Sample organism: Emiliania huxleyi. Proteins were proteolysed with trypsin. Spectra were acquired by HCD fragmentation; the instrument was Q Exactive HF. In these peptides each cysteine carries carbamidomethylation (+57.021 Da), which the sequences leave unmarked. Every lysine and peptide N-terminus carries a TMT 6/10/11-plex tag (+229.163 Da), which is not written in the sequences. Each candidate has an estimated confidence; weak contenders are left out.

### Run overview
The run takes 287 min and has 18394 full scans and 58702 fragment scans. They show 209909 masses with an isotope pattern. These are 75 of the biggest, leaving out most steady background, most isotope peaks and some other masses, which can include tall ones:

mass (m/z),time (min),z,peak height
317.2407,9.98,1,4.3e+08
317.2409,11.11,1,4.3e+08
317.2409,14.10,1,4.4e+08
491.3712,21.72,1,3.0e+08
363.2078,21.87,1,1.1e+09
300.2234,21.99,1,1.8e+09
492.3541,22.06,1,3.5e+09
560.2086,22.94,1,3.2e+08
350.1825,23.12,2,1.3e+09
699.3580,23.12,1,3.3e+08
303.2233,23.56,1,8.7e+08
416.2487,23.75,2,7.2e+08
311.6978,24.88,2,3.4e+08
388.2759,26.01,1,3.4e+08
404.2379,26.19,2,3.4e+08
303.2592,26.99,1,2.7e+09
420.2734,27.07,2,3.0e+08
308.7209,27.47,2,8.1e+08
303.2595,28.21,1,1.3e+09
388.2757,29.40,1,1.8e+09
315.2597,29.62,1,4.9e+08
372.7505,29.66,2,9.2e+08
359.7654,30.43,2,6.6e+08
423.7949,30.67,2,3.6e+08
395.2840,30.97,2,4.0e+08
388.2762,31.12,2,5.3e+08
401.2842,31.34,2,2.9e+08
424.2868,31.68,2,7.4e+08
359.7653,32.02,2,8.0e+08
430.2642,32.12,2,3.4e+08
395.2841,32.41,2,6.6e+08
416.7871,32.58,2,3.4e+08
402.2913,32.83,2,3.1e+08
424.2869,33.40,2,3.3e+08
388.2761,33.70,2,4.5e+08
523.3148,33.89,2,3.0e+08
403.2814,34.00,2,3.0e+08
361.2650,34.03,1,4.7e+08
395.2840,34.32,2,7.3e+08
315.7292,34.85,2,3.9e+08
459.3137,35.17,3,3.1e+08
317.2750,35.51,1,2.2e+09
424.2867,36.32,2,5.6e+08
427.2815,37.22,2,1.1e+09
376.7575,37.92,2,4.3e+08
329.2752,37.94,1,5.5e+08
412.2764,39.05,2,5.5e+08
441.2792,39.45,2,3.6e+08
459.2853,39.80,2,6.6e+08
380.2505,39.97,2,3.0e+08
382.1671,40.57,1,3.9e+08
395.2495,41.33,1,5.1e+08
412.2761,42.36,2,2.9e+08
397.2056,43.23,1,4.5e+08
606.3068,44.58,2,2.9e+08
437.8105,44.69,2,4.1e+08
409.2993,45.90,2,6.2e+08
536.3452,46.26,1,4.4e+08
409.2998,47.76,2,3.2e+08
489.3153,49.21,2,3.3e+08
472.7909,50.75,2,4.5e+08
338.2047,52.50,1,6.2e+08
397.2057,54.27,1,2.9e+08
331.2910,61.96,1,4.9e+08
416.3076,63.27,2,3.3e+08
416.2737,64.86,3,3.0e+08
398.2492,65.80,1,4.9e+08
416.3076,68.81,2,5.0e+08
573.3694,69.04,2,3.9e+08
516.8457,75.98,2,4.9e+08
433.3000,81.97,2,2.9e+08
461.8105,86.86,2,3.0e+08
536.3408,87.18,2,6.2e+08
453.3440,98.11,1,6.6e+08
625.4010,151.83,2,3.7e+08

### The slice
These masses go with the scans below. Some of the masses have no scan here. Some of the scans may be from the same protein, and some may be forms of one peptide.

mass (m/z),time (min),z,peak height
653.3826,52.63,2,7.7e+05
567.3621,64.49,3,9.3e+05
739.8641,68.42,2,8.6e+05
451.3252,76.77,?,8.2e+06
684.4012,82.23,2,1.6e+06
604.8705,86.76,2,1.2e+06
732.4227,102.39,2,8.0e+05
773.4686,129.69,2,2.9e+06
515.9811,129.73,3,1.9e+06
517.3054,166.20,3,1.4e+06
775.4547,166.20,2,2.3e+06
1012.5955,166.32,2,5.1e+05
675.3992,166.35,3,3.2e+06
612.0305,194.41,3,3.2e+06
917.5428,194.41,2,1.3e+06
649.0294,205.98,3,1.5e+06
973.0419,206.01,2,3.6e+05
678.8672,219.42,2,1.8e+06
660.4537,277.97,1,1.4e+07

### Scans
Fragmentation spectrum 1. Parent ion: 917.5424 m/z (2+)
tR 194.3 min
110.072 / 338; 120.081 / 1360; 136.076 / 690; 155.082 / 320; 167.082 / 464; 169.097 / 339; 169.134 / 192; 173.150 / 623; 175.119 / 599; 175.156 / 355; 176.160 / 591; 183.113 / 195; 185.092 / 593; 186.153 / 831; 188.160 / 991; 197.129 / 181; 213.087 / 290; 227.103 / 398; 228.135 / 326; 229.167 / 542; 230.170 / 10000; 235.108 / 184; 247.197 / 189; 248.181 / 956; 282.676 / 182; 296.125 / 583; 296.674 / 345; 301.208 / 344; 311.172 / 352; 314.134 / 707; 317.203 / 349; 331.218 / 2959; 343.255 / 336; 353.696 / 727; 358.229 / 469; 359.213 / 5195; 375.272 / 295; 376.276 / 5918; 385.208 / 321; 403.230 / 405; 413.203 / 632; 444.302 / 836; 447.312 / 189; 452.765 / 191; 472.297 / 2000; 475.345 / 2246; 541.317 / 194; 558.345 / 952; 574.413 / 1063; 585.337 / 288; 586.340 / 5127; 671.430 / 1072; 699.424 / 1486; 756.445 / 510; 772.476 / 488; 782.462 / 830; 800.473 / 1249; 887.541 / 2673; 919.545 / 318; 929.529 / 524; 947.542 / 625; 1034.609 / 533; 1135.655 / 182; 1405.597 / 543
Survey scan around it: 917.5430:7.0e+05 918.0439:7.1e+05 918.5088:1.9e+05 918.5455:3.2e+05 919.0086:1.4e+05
What it could be:
1. ELNLTFPSEVVK [99%]
Fragment annotation: 230.170 is cleaved tag | 376.276 is y1 | 359.213 is b1 | 586.340 is b3 | 331.218 is a1 | 887.541 is y6 | 475.345 is y2 | 472.297 is b2 | 699.424 is b4 | 120.081 is immonium F | 800.473 is b5 | 671.430 is a4 | 574.413 is y3 | 558.345 is a3 | 444.302 is a2 | 782.462 is b5-H2O | 314.134 is internal-PSE | 413.203 is internal-PSEV | 947.542 is b6 | 185.092 is internal-PS | 296.125 is internal-PSE-H2O | 1034.609 is y7 | 929.529 is b6-H2O | 772.476 is y5-H2O | 167.082 is internal-PS-H2O | 228.135 is internal-LN | 919.545 is a6 | 1135.655 is y8

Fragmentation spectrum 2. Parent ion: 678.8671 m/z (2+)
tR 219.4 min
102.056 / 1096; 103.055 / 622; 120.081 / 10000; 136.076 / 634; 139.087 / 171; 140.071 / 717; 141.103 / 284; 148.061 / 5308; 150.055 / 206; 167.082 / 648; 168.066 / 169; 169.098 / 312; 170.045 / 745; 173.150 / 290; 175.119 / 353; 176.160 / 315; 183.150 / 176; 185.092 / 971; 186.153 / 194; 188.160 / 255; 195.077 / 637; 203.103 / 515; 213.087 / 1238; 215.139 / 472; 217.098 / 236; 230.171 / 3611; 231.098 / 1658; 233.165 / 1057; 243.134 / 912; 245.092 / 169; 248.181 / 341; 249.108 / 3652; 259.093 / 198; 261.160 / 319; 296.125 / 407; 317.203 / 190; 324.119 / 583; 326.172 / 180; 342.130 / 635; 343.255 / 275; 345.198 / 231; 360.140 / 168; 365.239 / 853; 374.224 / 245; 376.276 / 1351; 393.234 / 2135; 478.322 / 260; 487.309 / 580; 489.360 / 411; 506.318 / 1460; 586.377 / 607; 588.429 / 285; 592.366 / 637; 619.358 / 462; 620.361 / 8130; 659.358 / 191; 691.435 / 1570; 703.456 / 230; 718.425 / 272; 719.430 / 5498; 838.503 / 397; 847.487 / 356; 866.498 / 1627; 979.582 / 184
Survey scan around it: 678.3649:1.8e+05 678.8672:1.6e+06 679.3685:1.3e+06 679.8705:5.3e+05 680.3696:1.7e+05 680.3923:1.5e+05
What it could be:
1. YLNVFLETE [99%]
Fragment annotation: 120.081 is immonium F | 620.361 is b3 | 719.430 is b4 | 148.061 is y1 | 249.108 is y2 | 230.171 is cleaved tag | 393.234 is b1 | 231.098 is y2-H2O | 866.498 is b5 | 691.435 is a4 | 506.318 is b2 | 102.056 is immonium E | 233.165 is internal-FL-CO | 243.134 is internal-LE | 365.239 is a1 | 592.366 is a3 | 136.076 is immonium Y | 215.139 is internal-LE-CO | 838.503 is a5 | 261.160 is internal-FL | 478.322 is a2 | 979.582 is b6 | 360.140 is y3-H2O

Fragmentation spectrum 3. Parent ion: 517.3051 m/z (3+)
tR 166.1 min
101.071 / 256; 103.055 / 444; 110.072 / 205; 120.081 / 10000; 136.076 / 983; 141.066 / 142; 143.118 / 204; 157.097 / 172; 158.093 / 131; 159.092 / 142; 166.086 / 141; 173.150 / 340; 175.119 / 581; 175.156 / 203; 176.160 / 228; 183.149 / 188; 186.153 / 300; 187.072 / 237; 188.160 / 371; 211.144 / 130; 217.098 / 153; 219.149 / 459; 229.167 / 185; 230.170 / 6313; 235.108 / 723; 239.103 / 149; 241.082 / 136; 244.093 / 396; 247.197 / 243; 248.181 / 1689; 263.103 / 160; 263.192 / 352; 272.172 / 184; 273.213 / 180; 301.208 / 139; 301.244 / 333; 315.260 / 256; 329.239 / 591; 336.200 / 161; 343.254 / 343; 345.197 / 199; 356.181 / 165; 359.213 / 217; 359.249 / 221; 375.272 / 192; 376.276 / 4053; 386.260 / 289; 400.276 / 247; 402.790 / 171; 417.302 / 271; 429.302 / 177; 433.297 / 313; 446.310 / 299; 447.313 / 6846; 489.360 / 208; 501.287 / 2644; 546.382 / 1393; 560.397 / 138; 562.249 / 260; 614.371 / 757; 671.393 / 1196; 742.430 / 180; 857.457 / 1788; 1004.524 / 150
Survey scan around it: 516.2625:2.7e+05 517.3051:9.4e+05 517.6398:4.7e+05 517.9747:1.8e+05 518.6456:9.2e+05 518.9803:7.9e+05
What it could be:
1. VGDLGADFVAK [99%]
Fragment annotation: 120.081 is immonium F | 447.313 is y2 | 230.170 is cleaved tag | 376.276 is y1 | 501.287 is b3 | 857.457 is b7 | 546.382 is y3 | 671.393 is b5 | 614.371 is b4 | 235.108 is internal-DF-CO | 329.239 is b1 | 244.093 is internal-GAD | 301.244 is a1 | 386.260 is b2 | 187.072 is internal-AD | 359.249 is y1-NH3 | 742.430 is b6 | 429.302 is y2-H2O | 263.103 is internal-DF | 1004.524 is b8

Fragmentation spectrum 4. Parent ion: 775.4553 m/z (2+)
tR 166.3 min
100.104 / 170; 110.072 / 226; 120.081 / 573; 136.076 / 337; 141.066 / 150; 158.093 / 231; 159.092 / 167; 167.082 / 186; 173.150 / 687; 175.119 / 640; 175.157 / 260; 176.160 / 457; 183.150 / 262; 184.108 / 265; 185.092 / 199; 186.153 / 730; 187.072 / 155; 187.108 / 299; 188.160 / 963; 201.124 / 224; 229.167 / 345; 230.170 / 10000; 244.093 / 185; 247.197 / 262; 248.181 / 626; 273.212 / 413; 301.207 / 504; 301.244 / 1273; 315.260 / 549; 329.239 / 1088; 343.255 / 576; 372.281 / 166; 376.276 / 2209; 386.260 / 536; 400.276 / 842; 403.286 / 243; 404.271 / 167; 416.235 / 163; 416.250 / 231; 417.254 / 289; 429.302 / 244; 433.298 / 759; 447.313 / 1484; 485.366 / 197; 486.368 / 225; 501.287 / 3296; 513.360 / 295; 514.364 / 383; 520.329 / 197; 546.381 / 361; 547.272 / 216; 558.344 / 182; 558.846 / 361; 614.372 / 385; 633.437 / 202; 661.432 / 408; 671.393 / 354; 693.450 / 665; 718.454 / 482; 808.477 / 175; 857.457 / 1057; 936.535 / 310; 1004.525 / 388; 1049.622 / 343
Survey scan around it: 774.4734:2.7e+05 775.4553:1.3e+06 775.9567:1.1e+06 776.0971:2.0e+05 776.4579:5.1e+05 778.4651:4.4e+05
Same neutral mass as scan 3, at another charge and at about the same time. The peaks in common include scan 3's b3, b4, b5, b7, b8, y1, y2 and y3.
What it could be:
1. VGDLGADFVAK [99%]
Fragment annotation: 230.170 is cleaved tag | 501.287 is b3 | 376.276 is y1 | 447.313 is y2 | 301.244 is a1 | 329.239 is b1 | 857.457 is b7 | 693.450 is y4 | 120.081 is immonium F | 386.260 is b2 | 1004.525 is b8 | 614.372 is b4 | 546.381 is y3 | 671.393 is b5 | 1049.622 is y8 | 936.535 is y7 | 429.302 is y2-H2O | 244.093 is internal-GAD | 808.477 is y5

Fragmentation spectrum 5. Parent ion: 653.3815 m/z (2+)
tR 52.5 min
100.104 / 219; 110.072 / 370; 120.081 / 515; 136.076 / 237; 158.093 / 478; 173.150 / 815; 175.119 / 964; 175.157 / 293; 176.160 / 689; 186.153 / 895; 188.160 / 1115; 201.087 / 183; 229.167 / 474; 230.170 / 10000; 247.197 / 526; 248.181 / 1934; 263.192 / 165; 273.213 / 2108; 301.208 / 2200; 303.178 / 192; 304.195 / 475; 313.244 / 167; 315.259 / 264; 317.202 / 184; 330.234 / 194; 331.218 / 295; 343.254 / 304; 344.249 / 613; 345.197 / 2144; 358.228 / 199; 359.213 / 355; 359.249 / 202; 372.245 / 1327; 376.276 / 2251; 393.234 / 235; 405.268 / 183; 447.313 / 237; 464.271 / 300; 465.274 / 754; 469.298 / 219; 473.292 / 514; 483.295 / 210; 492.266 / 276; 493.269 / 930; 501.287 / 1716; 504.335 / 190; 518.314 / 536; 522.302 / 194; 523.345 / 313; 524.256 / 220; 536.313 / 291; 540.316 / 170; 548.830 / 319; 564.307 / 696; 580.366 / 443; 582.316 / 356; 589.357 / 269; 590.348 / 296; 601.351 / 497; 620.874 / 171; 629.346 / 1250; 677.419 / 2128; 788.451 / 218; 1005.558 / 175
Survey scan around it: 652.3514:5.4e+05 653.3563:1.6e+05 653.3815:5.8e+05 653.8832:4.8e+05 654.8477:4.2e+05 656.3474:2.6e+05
What it could be:
1. AAEQPGFK [99%]
Fragment annotation: 230.170 is cleaved tag | 376.276 is y1 | 301.208 is b1 | 677.419 is y4 | 273.213 is a1 | 501.287 is b3 | 372.245 is b2 | 629.346 is b4 | 344.249 is a2 | 120.081 is immonium F | 473.292 is a3 | 601.351 is a4 | 580.366 is y3 | 523.345 is y2 | 788.451 is y5-NH3 | 359.249 is y1-NH3 | 1005.558 is y7

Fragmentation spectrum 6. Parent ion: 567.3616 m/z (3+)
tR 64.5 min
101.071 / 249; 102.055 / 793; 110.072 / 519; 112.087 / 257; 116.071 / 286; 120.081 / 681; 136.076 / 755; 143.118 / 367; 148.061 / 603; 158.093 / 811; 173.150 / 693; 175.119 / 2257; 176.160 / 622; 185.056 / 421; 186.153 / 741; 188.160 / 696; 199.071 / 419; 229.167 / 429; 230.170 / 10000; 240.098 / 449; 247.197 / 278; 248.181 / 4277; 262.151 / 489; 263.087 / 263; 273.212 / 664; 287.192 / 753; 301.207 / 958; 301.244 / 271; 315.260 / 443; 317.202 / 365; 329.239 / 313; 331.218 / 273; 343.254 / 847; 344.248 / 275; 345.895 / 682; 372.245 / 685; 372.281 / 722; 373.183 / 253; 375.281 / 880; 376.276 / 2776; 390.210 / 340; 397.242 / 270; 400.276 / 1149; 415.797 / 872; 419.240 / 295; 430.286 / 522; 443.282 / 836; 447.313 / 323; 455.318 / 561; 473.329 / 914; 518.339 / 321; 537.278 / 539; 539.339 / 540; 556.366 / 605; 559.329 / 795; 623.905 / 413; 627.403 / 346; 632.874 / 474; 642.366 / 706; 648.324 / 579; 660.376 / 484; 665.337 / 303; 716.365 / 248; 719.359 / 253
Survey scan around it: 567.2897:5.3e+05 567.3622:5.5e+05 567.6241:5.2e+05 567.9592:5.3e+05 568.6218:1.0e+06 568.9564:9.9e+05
What it could be:
1. AAALAAGDKPK [95%]
Fragment annotation: 230.170 is cleaved tag | 376.276 is y1 | 301.207 is b1 | 473.329 is y2 | 415.797 is y3²⁺ | 443.282 is b3 | 372.245 is b2 | 273.212 is a1 | 556.366 is b4 | 455.318 is y2-H2O | 627.403 is b5 | 344.248 is a2

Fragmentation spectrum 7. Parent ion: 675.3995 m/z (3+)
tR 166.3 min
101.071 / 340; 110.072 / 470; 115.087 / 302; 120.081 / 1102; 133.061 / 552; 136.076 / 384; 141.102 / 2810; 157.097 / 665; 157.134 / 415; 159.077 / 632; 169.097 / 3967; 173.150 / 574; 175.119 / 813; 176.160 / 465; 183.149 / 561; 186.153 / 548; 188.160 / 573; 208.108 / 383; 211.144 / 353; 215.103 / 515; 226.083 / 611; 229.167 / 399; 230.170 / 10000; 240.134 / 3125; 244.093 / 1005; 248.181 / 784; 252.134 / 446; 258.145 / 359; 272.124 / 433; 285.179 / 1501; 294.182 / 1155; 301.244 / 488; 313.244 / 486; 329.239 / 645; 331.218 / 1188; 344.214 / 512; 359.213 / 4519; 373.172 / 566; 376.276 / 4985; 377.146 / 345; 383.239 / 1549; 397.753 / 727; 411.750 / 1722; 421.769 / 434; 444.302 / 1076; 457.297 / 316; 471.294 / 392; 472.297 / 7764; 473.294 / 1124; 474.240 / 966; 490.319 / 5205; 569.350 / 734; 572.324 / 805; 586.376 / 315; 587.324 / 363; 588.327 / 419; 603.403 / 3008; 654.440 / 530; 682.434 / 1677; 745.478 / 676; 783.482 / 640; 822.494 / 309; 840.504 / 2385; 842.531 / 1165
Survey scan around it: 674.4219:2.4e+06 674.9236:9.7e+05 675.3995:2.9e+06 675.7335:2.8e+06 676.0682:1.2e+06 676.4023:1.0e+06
What it could be:
1. EIPLTGVDQPAALNK [99%]
Fragment annotation: 230.170 is cleaved tag | 472.297 is b2 | 490.319 is y2 | 376.276 is y1 | 359.213 is b1 | 169.097 is internal-PA | 240.134 is internal-PAA | 603.403 is y3 | 141.102 is internal-PA-CO | 840.504 is b6 | 682.434 is b4 | 331.218 is a1 | 842.531 is y6 | 473.294 is y2-NH3 | 444.302 is a2 | 244.093 is internal-DQ | 569.350 is b3 | 745.478 is y5 | 157.097 is internal-GV | 783.482 is b5 | 159.077 is internal-TG | 373.172 is internal-TGVD | 183.149 is internal-IP-CO | 654.440 is a4 | 215.103 is internal-VD | 421.769 is y6²⁺ | 272.124 is internal-GVD | 258.145 is internal-TGV | 211.144 is internal-IP | 101.071 is immonium Q | 586.376 is y3-NH3 | 822.494 is b6-H2O

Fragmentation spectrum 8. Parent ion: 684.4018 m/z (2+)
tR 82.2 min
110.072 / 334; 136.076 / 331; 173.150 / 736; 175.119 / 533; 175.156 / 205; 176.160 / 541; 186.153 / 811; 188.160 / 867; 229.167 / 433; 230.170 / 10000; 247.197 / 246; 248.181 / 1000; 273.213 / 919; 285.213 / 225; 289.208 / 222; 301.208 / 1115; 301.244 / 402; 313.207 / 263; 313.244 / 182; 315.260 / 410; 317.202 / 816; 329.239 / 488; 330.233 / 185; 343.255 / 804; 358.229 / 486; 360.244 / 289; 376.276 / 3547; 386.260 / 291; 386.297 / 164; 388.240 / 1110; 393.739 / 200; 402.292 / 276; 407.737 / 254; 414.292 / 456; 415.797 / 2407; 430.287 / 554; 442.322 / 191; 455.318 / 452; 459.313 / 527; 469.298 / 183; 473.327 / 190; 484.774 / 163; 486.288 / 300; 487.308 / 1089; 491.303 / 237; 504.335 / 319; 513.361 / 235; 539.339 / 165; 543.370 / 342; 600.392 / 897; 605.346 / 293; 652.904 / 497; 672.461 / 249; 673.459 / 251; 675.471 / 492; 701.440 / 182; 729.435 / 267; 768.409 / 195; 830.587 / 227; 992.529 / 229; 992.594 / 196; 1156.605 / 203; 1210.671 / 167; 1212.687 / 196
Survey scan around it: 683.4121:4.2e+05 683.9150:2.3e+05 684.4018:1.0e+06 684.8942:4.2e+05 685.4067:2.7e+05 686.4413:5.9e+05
What it could be:
1. ASVLYNDK [99%]
Fragment annotation: 230.170 is cleaved tag | 376.276 is y1 | 301.208 is b1 | 388.240 is b2 | 487.308 is b3 | 273.213 is a1 | 600.392 is b4 | 459.313 is a3 | 136.076 is immonium Y | 605.346 is y3 | 360.244 is a2 | 491.303 is y2 | 992.529 is b7 | 768.409 is y4 | 469.298 is b3-H2O

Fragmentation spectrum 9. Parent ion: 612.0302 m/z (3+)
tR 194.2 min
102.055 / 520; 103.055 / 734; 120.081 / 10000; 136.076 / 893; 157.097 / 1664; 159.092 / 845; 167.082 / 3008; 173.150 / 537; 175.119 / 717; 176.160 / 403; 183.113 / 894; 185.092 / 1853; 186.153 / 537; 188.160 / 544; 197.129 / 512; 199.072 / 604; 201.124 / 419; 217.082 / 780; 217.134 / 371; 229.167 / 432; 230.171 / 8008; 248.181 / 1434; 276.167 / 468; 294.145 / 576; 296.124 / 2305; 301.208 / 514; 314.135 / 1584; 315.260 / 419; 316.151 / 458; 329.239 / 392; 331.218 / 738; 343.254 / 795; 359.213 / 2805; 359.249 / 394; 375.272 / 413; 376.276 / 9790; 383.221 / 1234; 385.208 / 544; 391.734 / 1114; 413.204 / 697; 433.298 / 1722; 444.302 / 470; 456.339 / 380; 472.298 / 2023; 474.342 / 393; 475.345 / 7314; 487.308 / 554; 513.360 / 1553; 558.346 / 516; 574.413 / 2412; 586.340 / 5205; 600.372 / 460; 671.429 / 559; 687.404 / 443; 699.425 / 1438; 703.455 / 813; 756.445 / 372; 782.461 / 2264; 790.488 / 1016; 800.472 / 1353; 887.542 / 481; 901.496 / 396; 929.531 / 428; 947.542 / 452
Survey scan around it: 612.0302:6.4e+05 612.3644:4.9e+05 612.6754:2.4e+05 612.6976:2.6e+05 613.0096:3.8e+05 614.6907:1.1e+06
Same neutral mass as scan 1, at another charge and at about the same time. Recurring here: that scan's b3, b4, b5, b6, y1, y2, y3 and y6.
What it could be:
1. ELNLTFPSEVVK [99%]
Fragment annotation: 120.081 is immonium F | 376.276 is y1 | 230.171 is cleaved tag | 475.345 is y2 | 586.340 is b3 | 167.082 is internal-PS-H2O | 359.213 is b1 | 574.413 is y3 | 296.124 is internal-PSE-H2O | 782.461 is b5-H2O | 472.298 is b2 | 185.092 is internal-PS | 157.097 is internal-PS-CO | 314.135 is internal-PSE | 699.425 is b4 | 800.472 is b5 | 790.488 is y5 | 703.455 is y4 | 217.082 is internal-SE | 331.218 is a1 | 413.204 is internal-PSEV | 199.072 is internal-SE-H2O | 671.429 is a4 | 102.055 is immonium E | 558.346 is a3 | 887.542 is y6 | 444.302 is a2 | 316.151 is internal-SEV | 947.542 is b6 | 929.531 is b6-H2O | 359.249 is y1-NH3

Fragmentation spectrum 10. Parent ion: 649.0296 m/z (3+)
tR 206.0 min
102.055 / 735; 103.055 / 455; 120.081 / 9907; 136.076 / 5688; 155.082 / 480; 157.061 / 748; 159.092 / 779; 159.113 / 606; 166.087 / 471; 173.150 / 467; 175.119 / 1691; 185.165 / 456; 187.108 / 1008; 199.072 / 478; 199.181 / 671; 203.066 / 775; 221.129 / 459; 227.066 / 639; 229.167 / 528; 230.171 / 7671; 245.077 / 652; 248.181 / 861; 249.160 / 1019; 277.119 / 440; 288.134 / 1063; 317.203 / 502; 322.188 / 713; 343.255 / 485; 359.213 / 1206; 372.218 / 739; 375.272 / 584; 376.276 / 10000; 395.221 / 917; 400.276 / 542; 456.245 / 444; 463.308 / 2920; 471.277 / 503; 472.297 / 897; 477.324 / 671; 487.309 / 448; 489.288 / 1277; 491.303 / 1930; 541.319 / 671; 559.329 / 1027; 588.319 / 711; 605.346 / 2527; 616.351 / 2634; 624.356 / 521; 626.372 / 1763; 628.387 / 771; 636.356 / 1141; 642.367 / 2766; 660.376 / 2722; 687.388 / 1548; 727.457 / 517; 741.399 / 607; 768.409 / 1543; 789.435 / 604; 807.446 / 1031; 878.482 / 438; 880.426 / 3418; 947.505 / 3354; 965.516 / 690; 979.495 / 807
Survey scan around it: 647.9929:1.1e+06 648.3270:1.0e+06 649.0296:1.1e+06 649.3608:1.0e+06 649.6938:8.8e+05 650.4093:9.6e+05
Compared with scan 8, this peptide measures about 577.28 Da heavier. Shared peaks include that scan's y1, y2, y3 and y4. Moved by the same mass: scan 8's b1 to 878.482 (b6 here), b2 to 965.516 (b7 here).
What it could be:
1. ELSTFASVLYNDK [99%]
Fragment annotation: 376.276 is y1 | 120.081 is immonium F | 230.171 is cleaved tag | 136.076 is immonium Y | 947.505 is b7-H2O | 642.367 is b4-H2O | 660.376 is b4 | 605.346 is y3 | 491.303 is y2 | 768.409 is y4 | 359.213 is b1 | 807.446 is b5 | 559.329 is b3 | 187.108 is internal-SV | 472.297 is b2 | 102.055 is immonium E | 588.319 is y3-NH3 | 965.516 is b7 | 541.319 is b3-H2O | 159.113 is internal-SV-CO | 789.435 is b5-H2O | 878.482 is b6

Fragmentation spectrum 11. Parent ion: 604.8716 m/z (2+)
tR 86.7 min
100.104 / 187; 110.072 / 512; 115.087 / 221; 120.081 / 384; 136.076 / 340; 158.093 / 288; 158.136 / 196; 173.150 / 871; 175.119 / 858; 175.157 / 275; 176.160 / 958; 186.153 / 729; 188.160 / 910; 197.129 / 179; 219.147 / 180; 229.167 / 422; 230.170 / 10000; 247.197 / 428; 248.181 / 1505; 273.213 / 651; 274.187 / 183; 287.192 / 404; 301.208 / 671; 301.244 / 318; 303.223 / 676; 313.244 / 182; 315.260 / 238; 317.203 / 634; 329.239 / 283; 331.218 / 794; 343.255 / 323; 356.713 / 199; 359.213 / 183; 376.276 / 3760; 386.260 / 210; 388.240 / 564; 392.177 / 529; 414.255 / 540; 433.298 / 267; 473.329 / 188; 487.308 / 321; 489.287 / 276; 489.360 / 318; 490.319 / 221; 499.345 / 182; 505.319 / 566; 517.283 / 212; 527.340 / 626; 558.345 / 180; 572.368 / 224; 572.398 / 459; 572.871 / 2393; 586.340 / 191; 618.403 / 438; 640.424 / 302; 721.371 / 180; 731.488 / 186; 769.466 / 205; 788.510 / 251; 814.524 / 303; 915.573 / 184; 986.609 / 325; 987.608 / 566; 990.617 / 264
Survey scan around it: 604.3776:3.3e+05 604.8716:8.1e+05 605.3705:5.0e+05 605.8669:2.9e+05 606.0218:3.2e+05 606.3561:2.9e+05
What it could be: no confident match

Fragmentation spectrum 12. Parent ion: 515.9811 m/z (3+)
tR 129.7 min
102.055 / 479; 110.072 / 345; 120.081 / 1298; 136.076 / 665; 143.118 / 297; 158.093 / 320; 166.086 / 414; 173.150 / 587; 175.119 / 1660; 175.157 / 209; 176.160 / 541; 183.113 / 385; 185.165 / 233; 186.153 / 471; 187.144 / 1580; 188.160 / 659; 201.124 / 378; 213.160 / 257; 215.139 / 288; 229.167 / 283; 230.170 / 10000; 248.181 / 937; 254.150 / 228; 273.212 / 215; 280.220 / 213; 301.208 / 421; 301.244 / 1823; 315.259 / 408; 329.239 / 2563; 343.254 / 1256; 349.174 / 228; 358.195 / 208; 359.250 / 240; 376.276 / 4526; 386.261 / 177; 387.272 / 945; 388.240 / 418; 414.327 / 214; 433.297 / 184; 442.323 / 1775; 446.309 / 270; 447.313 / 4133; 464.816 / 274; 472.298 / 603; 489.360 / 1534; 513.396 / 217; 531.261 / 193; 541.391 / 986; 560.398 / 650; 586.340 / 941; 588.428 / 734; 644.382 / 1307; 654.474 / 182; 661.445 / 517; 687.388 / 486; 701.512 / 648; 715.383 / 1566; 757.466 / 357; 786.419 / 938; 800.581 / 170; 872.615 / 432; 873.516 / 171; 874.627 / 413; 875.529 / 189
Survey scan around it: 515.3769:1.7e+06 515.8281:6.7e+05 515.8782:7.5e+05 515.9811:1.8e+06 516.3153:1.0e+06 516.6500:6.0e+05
What it could be:
1. IENEAVTLAK [99%]
Fragment annotation: 230.170 is cleaved tag | 376.276 is y1 | 447.313 is y2 | 715.383 is b4 | 343.254 is b1 | 586.340 is b3 | 786.419 is b5 | 560.398 is y3 | 472.298 is b2 | 661.445 is y4 | 687.388 is a4 | 102.055 is immonium E | 315.259 is a1 | 359.250 is y1-NH3

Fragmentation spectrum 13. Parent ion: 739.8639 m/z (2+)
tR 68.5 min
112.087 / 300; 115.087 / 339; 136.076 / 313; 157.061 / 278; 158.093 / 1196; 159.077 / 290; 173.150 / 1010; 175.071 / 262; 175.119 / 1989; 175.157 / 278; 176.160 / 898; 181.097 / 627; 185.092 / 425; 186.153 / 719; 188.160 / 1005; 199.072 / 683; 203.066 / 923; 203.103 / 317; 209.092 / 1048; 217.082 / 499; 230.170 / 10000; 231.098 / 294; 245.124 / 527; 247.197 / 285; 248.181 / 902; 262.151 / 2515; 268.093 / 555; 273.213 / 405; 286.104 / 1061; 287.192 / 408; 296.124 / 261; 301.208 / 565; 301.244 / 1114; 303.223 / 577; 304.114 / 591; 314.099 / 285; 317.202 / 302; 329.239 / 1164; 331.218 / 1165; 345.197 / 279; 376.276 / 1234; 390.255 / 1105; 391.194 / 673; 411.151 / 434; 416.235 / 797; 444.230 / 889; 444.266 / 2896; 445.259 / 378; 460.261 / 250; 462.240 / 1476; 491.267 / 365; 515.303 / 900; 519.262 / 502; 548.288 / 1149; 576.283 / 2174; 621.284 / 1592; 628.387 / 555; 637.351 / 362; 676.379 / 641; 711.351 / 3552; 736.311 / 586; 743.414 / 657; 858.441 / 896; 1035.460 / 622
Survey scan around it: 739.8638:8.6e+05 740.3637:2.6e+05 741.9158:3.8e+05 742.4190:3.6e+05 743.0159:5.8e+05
What it could be:
1. VDALDDTEESR [99%]
Fragment annotation: 230.170 is cleaved tag | 444.266 is b2 | 262.151 is y2 | 175.119 is y1 | 621.284 is y5 | 158.093 is y1-NH3 | 329.239 is b1 | 301.244 is a1 | 515.303 is b3 | 858.441 is b6 | 391.194 is y3 | 743.414 is b5 | 1035.460 is y9 | 736.311 is y6 | 628.387 is b4 | 245.124 is y2-NH3 | 112.087 is immonium R-NH3

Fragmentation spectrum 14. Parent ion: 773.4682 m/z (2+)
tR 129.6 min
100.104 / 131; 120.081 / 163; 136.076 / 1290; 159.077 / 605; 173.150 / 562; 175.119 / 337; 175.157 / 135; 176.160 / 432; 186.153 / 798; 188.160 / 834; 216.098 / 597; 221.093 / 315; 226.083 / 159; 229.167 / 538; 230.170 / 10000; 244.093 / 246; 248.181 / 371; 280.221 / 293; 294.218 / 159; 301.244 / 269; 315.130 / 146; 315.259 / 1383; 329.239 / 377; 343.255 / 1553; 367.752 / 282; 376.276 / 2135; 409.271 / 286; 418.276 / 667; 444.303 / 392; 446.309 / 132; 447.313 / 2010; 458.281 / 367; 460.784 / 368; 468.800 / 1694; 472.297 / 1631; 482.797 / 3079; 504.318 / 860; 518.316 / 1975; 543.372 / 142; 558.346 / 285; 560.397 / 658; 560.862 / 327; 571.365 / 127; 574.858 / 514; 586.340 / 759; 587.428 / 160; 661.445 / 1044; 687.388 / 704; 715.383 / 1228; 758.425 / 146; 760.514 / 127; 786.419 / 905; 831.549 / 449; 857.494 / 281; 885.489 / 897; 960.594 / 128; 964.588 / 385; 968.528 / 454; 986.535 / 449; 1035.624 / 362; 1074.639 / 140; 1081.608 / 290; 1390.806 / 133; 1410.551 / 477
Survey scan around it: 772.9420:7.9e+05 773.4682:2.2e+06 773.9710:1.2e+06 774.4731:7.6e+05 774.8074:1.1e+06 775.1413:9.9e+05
Same neutral mass as scan 12, at another charge and at about the same time. The peaks in common include scan 12's b2, b3, b4, b5, y1, y2, y3 and y4.
What it could be:
1. IENEAVTLAK [99%]
Fragment annotation: 230.170 is cleaved tag | 376.276 is y1 | 447.313 is y2 | 472.297 is b2 | 343.255 is b1 | 315.259 is a1 | 715.383 is b4 | 661.445 is y4 | 786.419 is b5 | 885.489 is b6 | 586.340 is b3 | 687.388 is a4 | 560.397 is y3 | 968.528 is b7-H2O | 831.549 is y6 | 986.535 is b7 | 444.303 is a2 | 1081.608 is b8-H2O | 558.346 is a3 | 857.494 is a6 | 758.425 is a5 | 315.130 is internal-NEA | 543.372 is y3-NH3 | 1074.639 is y8 | 960.594 is y7 | 760.514 is y5

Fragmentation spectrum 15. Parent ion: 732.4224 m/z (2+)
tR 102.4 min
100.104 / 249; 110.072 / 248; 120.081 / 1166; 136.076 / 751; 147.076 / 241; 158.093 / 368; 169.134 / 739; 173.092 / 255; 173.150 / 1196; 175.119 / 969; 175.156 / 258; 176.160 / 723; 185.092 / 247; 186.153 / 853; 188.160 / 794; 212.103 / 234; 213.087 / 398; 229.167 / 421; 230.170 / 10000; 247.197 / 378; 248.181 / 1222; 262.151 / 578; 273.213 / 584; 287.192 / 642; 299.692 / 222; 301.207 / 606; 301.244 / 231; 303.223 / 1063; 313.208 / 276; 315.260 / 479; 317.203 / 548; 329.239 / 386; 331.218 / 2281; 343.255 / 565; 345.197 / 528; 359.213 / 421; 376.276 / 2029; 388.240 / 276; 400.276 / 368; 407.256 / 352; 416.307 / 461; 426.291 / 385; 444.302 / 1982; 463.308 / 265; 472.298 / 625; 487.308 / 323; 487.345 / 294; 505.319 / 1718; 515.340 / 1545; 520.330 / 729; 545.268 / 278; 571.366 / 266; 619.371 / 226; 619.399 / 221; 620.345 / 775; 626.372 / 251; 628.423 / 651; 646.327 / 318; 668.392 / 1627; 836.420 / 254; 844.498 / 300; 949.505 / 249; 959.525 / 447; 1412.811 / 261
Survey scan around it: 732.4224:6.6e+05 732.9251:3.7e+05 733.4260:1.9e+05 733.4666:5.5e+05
What it could be:
1. TLALTDDEK [99%]
Fragment annotation: 230.170 is cleaved tag | 331.218 is b1 | 376.276 is y1 | 444.302 is b2 | 505.319 is y2 | 515.340 is b3 | 303.223 is a1 | 620.345 is y3 | 628.423 is b4 | 416.307 is a2 | 959.525 is b7 | 426.291 is b2-H2O | 487.308 is y2-H2O | 844.498 is b6 | 487.345 is a3 | 836.420 is y5 | 949.505 is y6

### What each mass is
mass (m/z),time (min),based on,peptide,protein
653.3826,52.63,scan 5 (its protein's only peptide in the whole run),AAEQPGFK,Poly [ADP-ribose] polymerase (R1EWW5) (rests on one peptide)
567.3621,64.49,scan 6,AAALAAGDKPK,Putative ABC transporter (R1ER88)
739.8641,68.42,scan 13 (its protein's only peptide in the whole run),VDALDDTEESR,Uncharacterized protein (R1BYQ5) (rests on one peptide)
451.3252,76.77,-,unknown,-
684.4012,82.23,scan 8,ASVLYNDK,Uncharacterized protein (R1FJC8)
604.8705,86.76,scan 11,unknown,-
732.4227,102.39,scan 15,TLALTDDEK,Putative ABC transporter (R1ER88)
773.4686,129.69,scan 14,IENEAVTLAK,ycf4
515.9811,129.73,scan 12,IENEAVTLAK,ycf4
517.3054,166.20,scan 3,VGDLGADFVAK,Uncharacterized protein (R1FJC8)
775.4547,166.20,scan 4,VGDLGADFVAK,Uncharacterized protein (R1FJC8)
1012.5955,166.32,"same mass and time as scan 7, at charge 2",EIPLTGVDQPAALNK,ycf4
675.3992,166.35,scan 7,EIPLTGVDQPAALNK,ycf4
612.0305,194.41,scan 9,ELNLTFPSEVVK,ycf4
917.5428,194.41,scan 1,ELNLTFPSEVVK,ycf4
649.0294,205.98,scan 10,ELSTFASVLYNDK,Uncharacterized protein (R1FJC8)
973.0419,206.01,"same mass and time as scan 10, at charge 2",ELSTFASVLYNDK,Uncharacterized protein (R1FJC8)
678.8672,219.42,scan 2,YLNVFLETE,ycf4
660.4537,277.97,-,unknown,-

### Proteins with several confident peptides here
- Scans 1, 2, 7, 9, 12 and 14: 4 peptides of Photosystem I assembly protein Ycf4 (ycf4, Q4G3A9). These scans cover residues 105-116 and 141-174 of its 174 residues.
- Scans 3, 4, 8 and 10: 3 peptides of Uncharacterized protein (EMIHUDRAFT_110744, R1FJC8). These scans cover residues 166-176 and 223-235 of its 286 residues.
- Scans 6 and 15: 2 peptides of Putative ABC transporter (EMIHUDRAFT_116490, R1ER88). These scans cover residues 55-65 and 974-982 of its 1168 residues.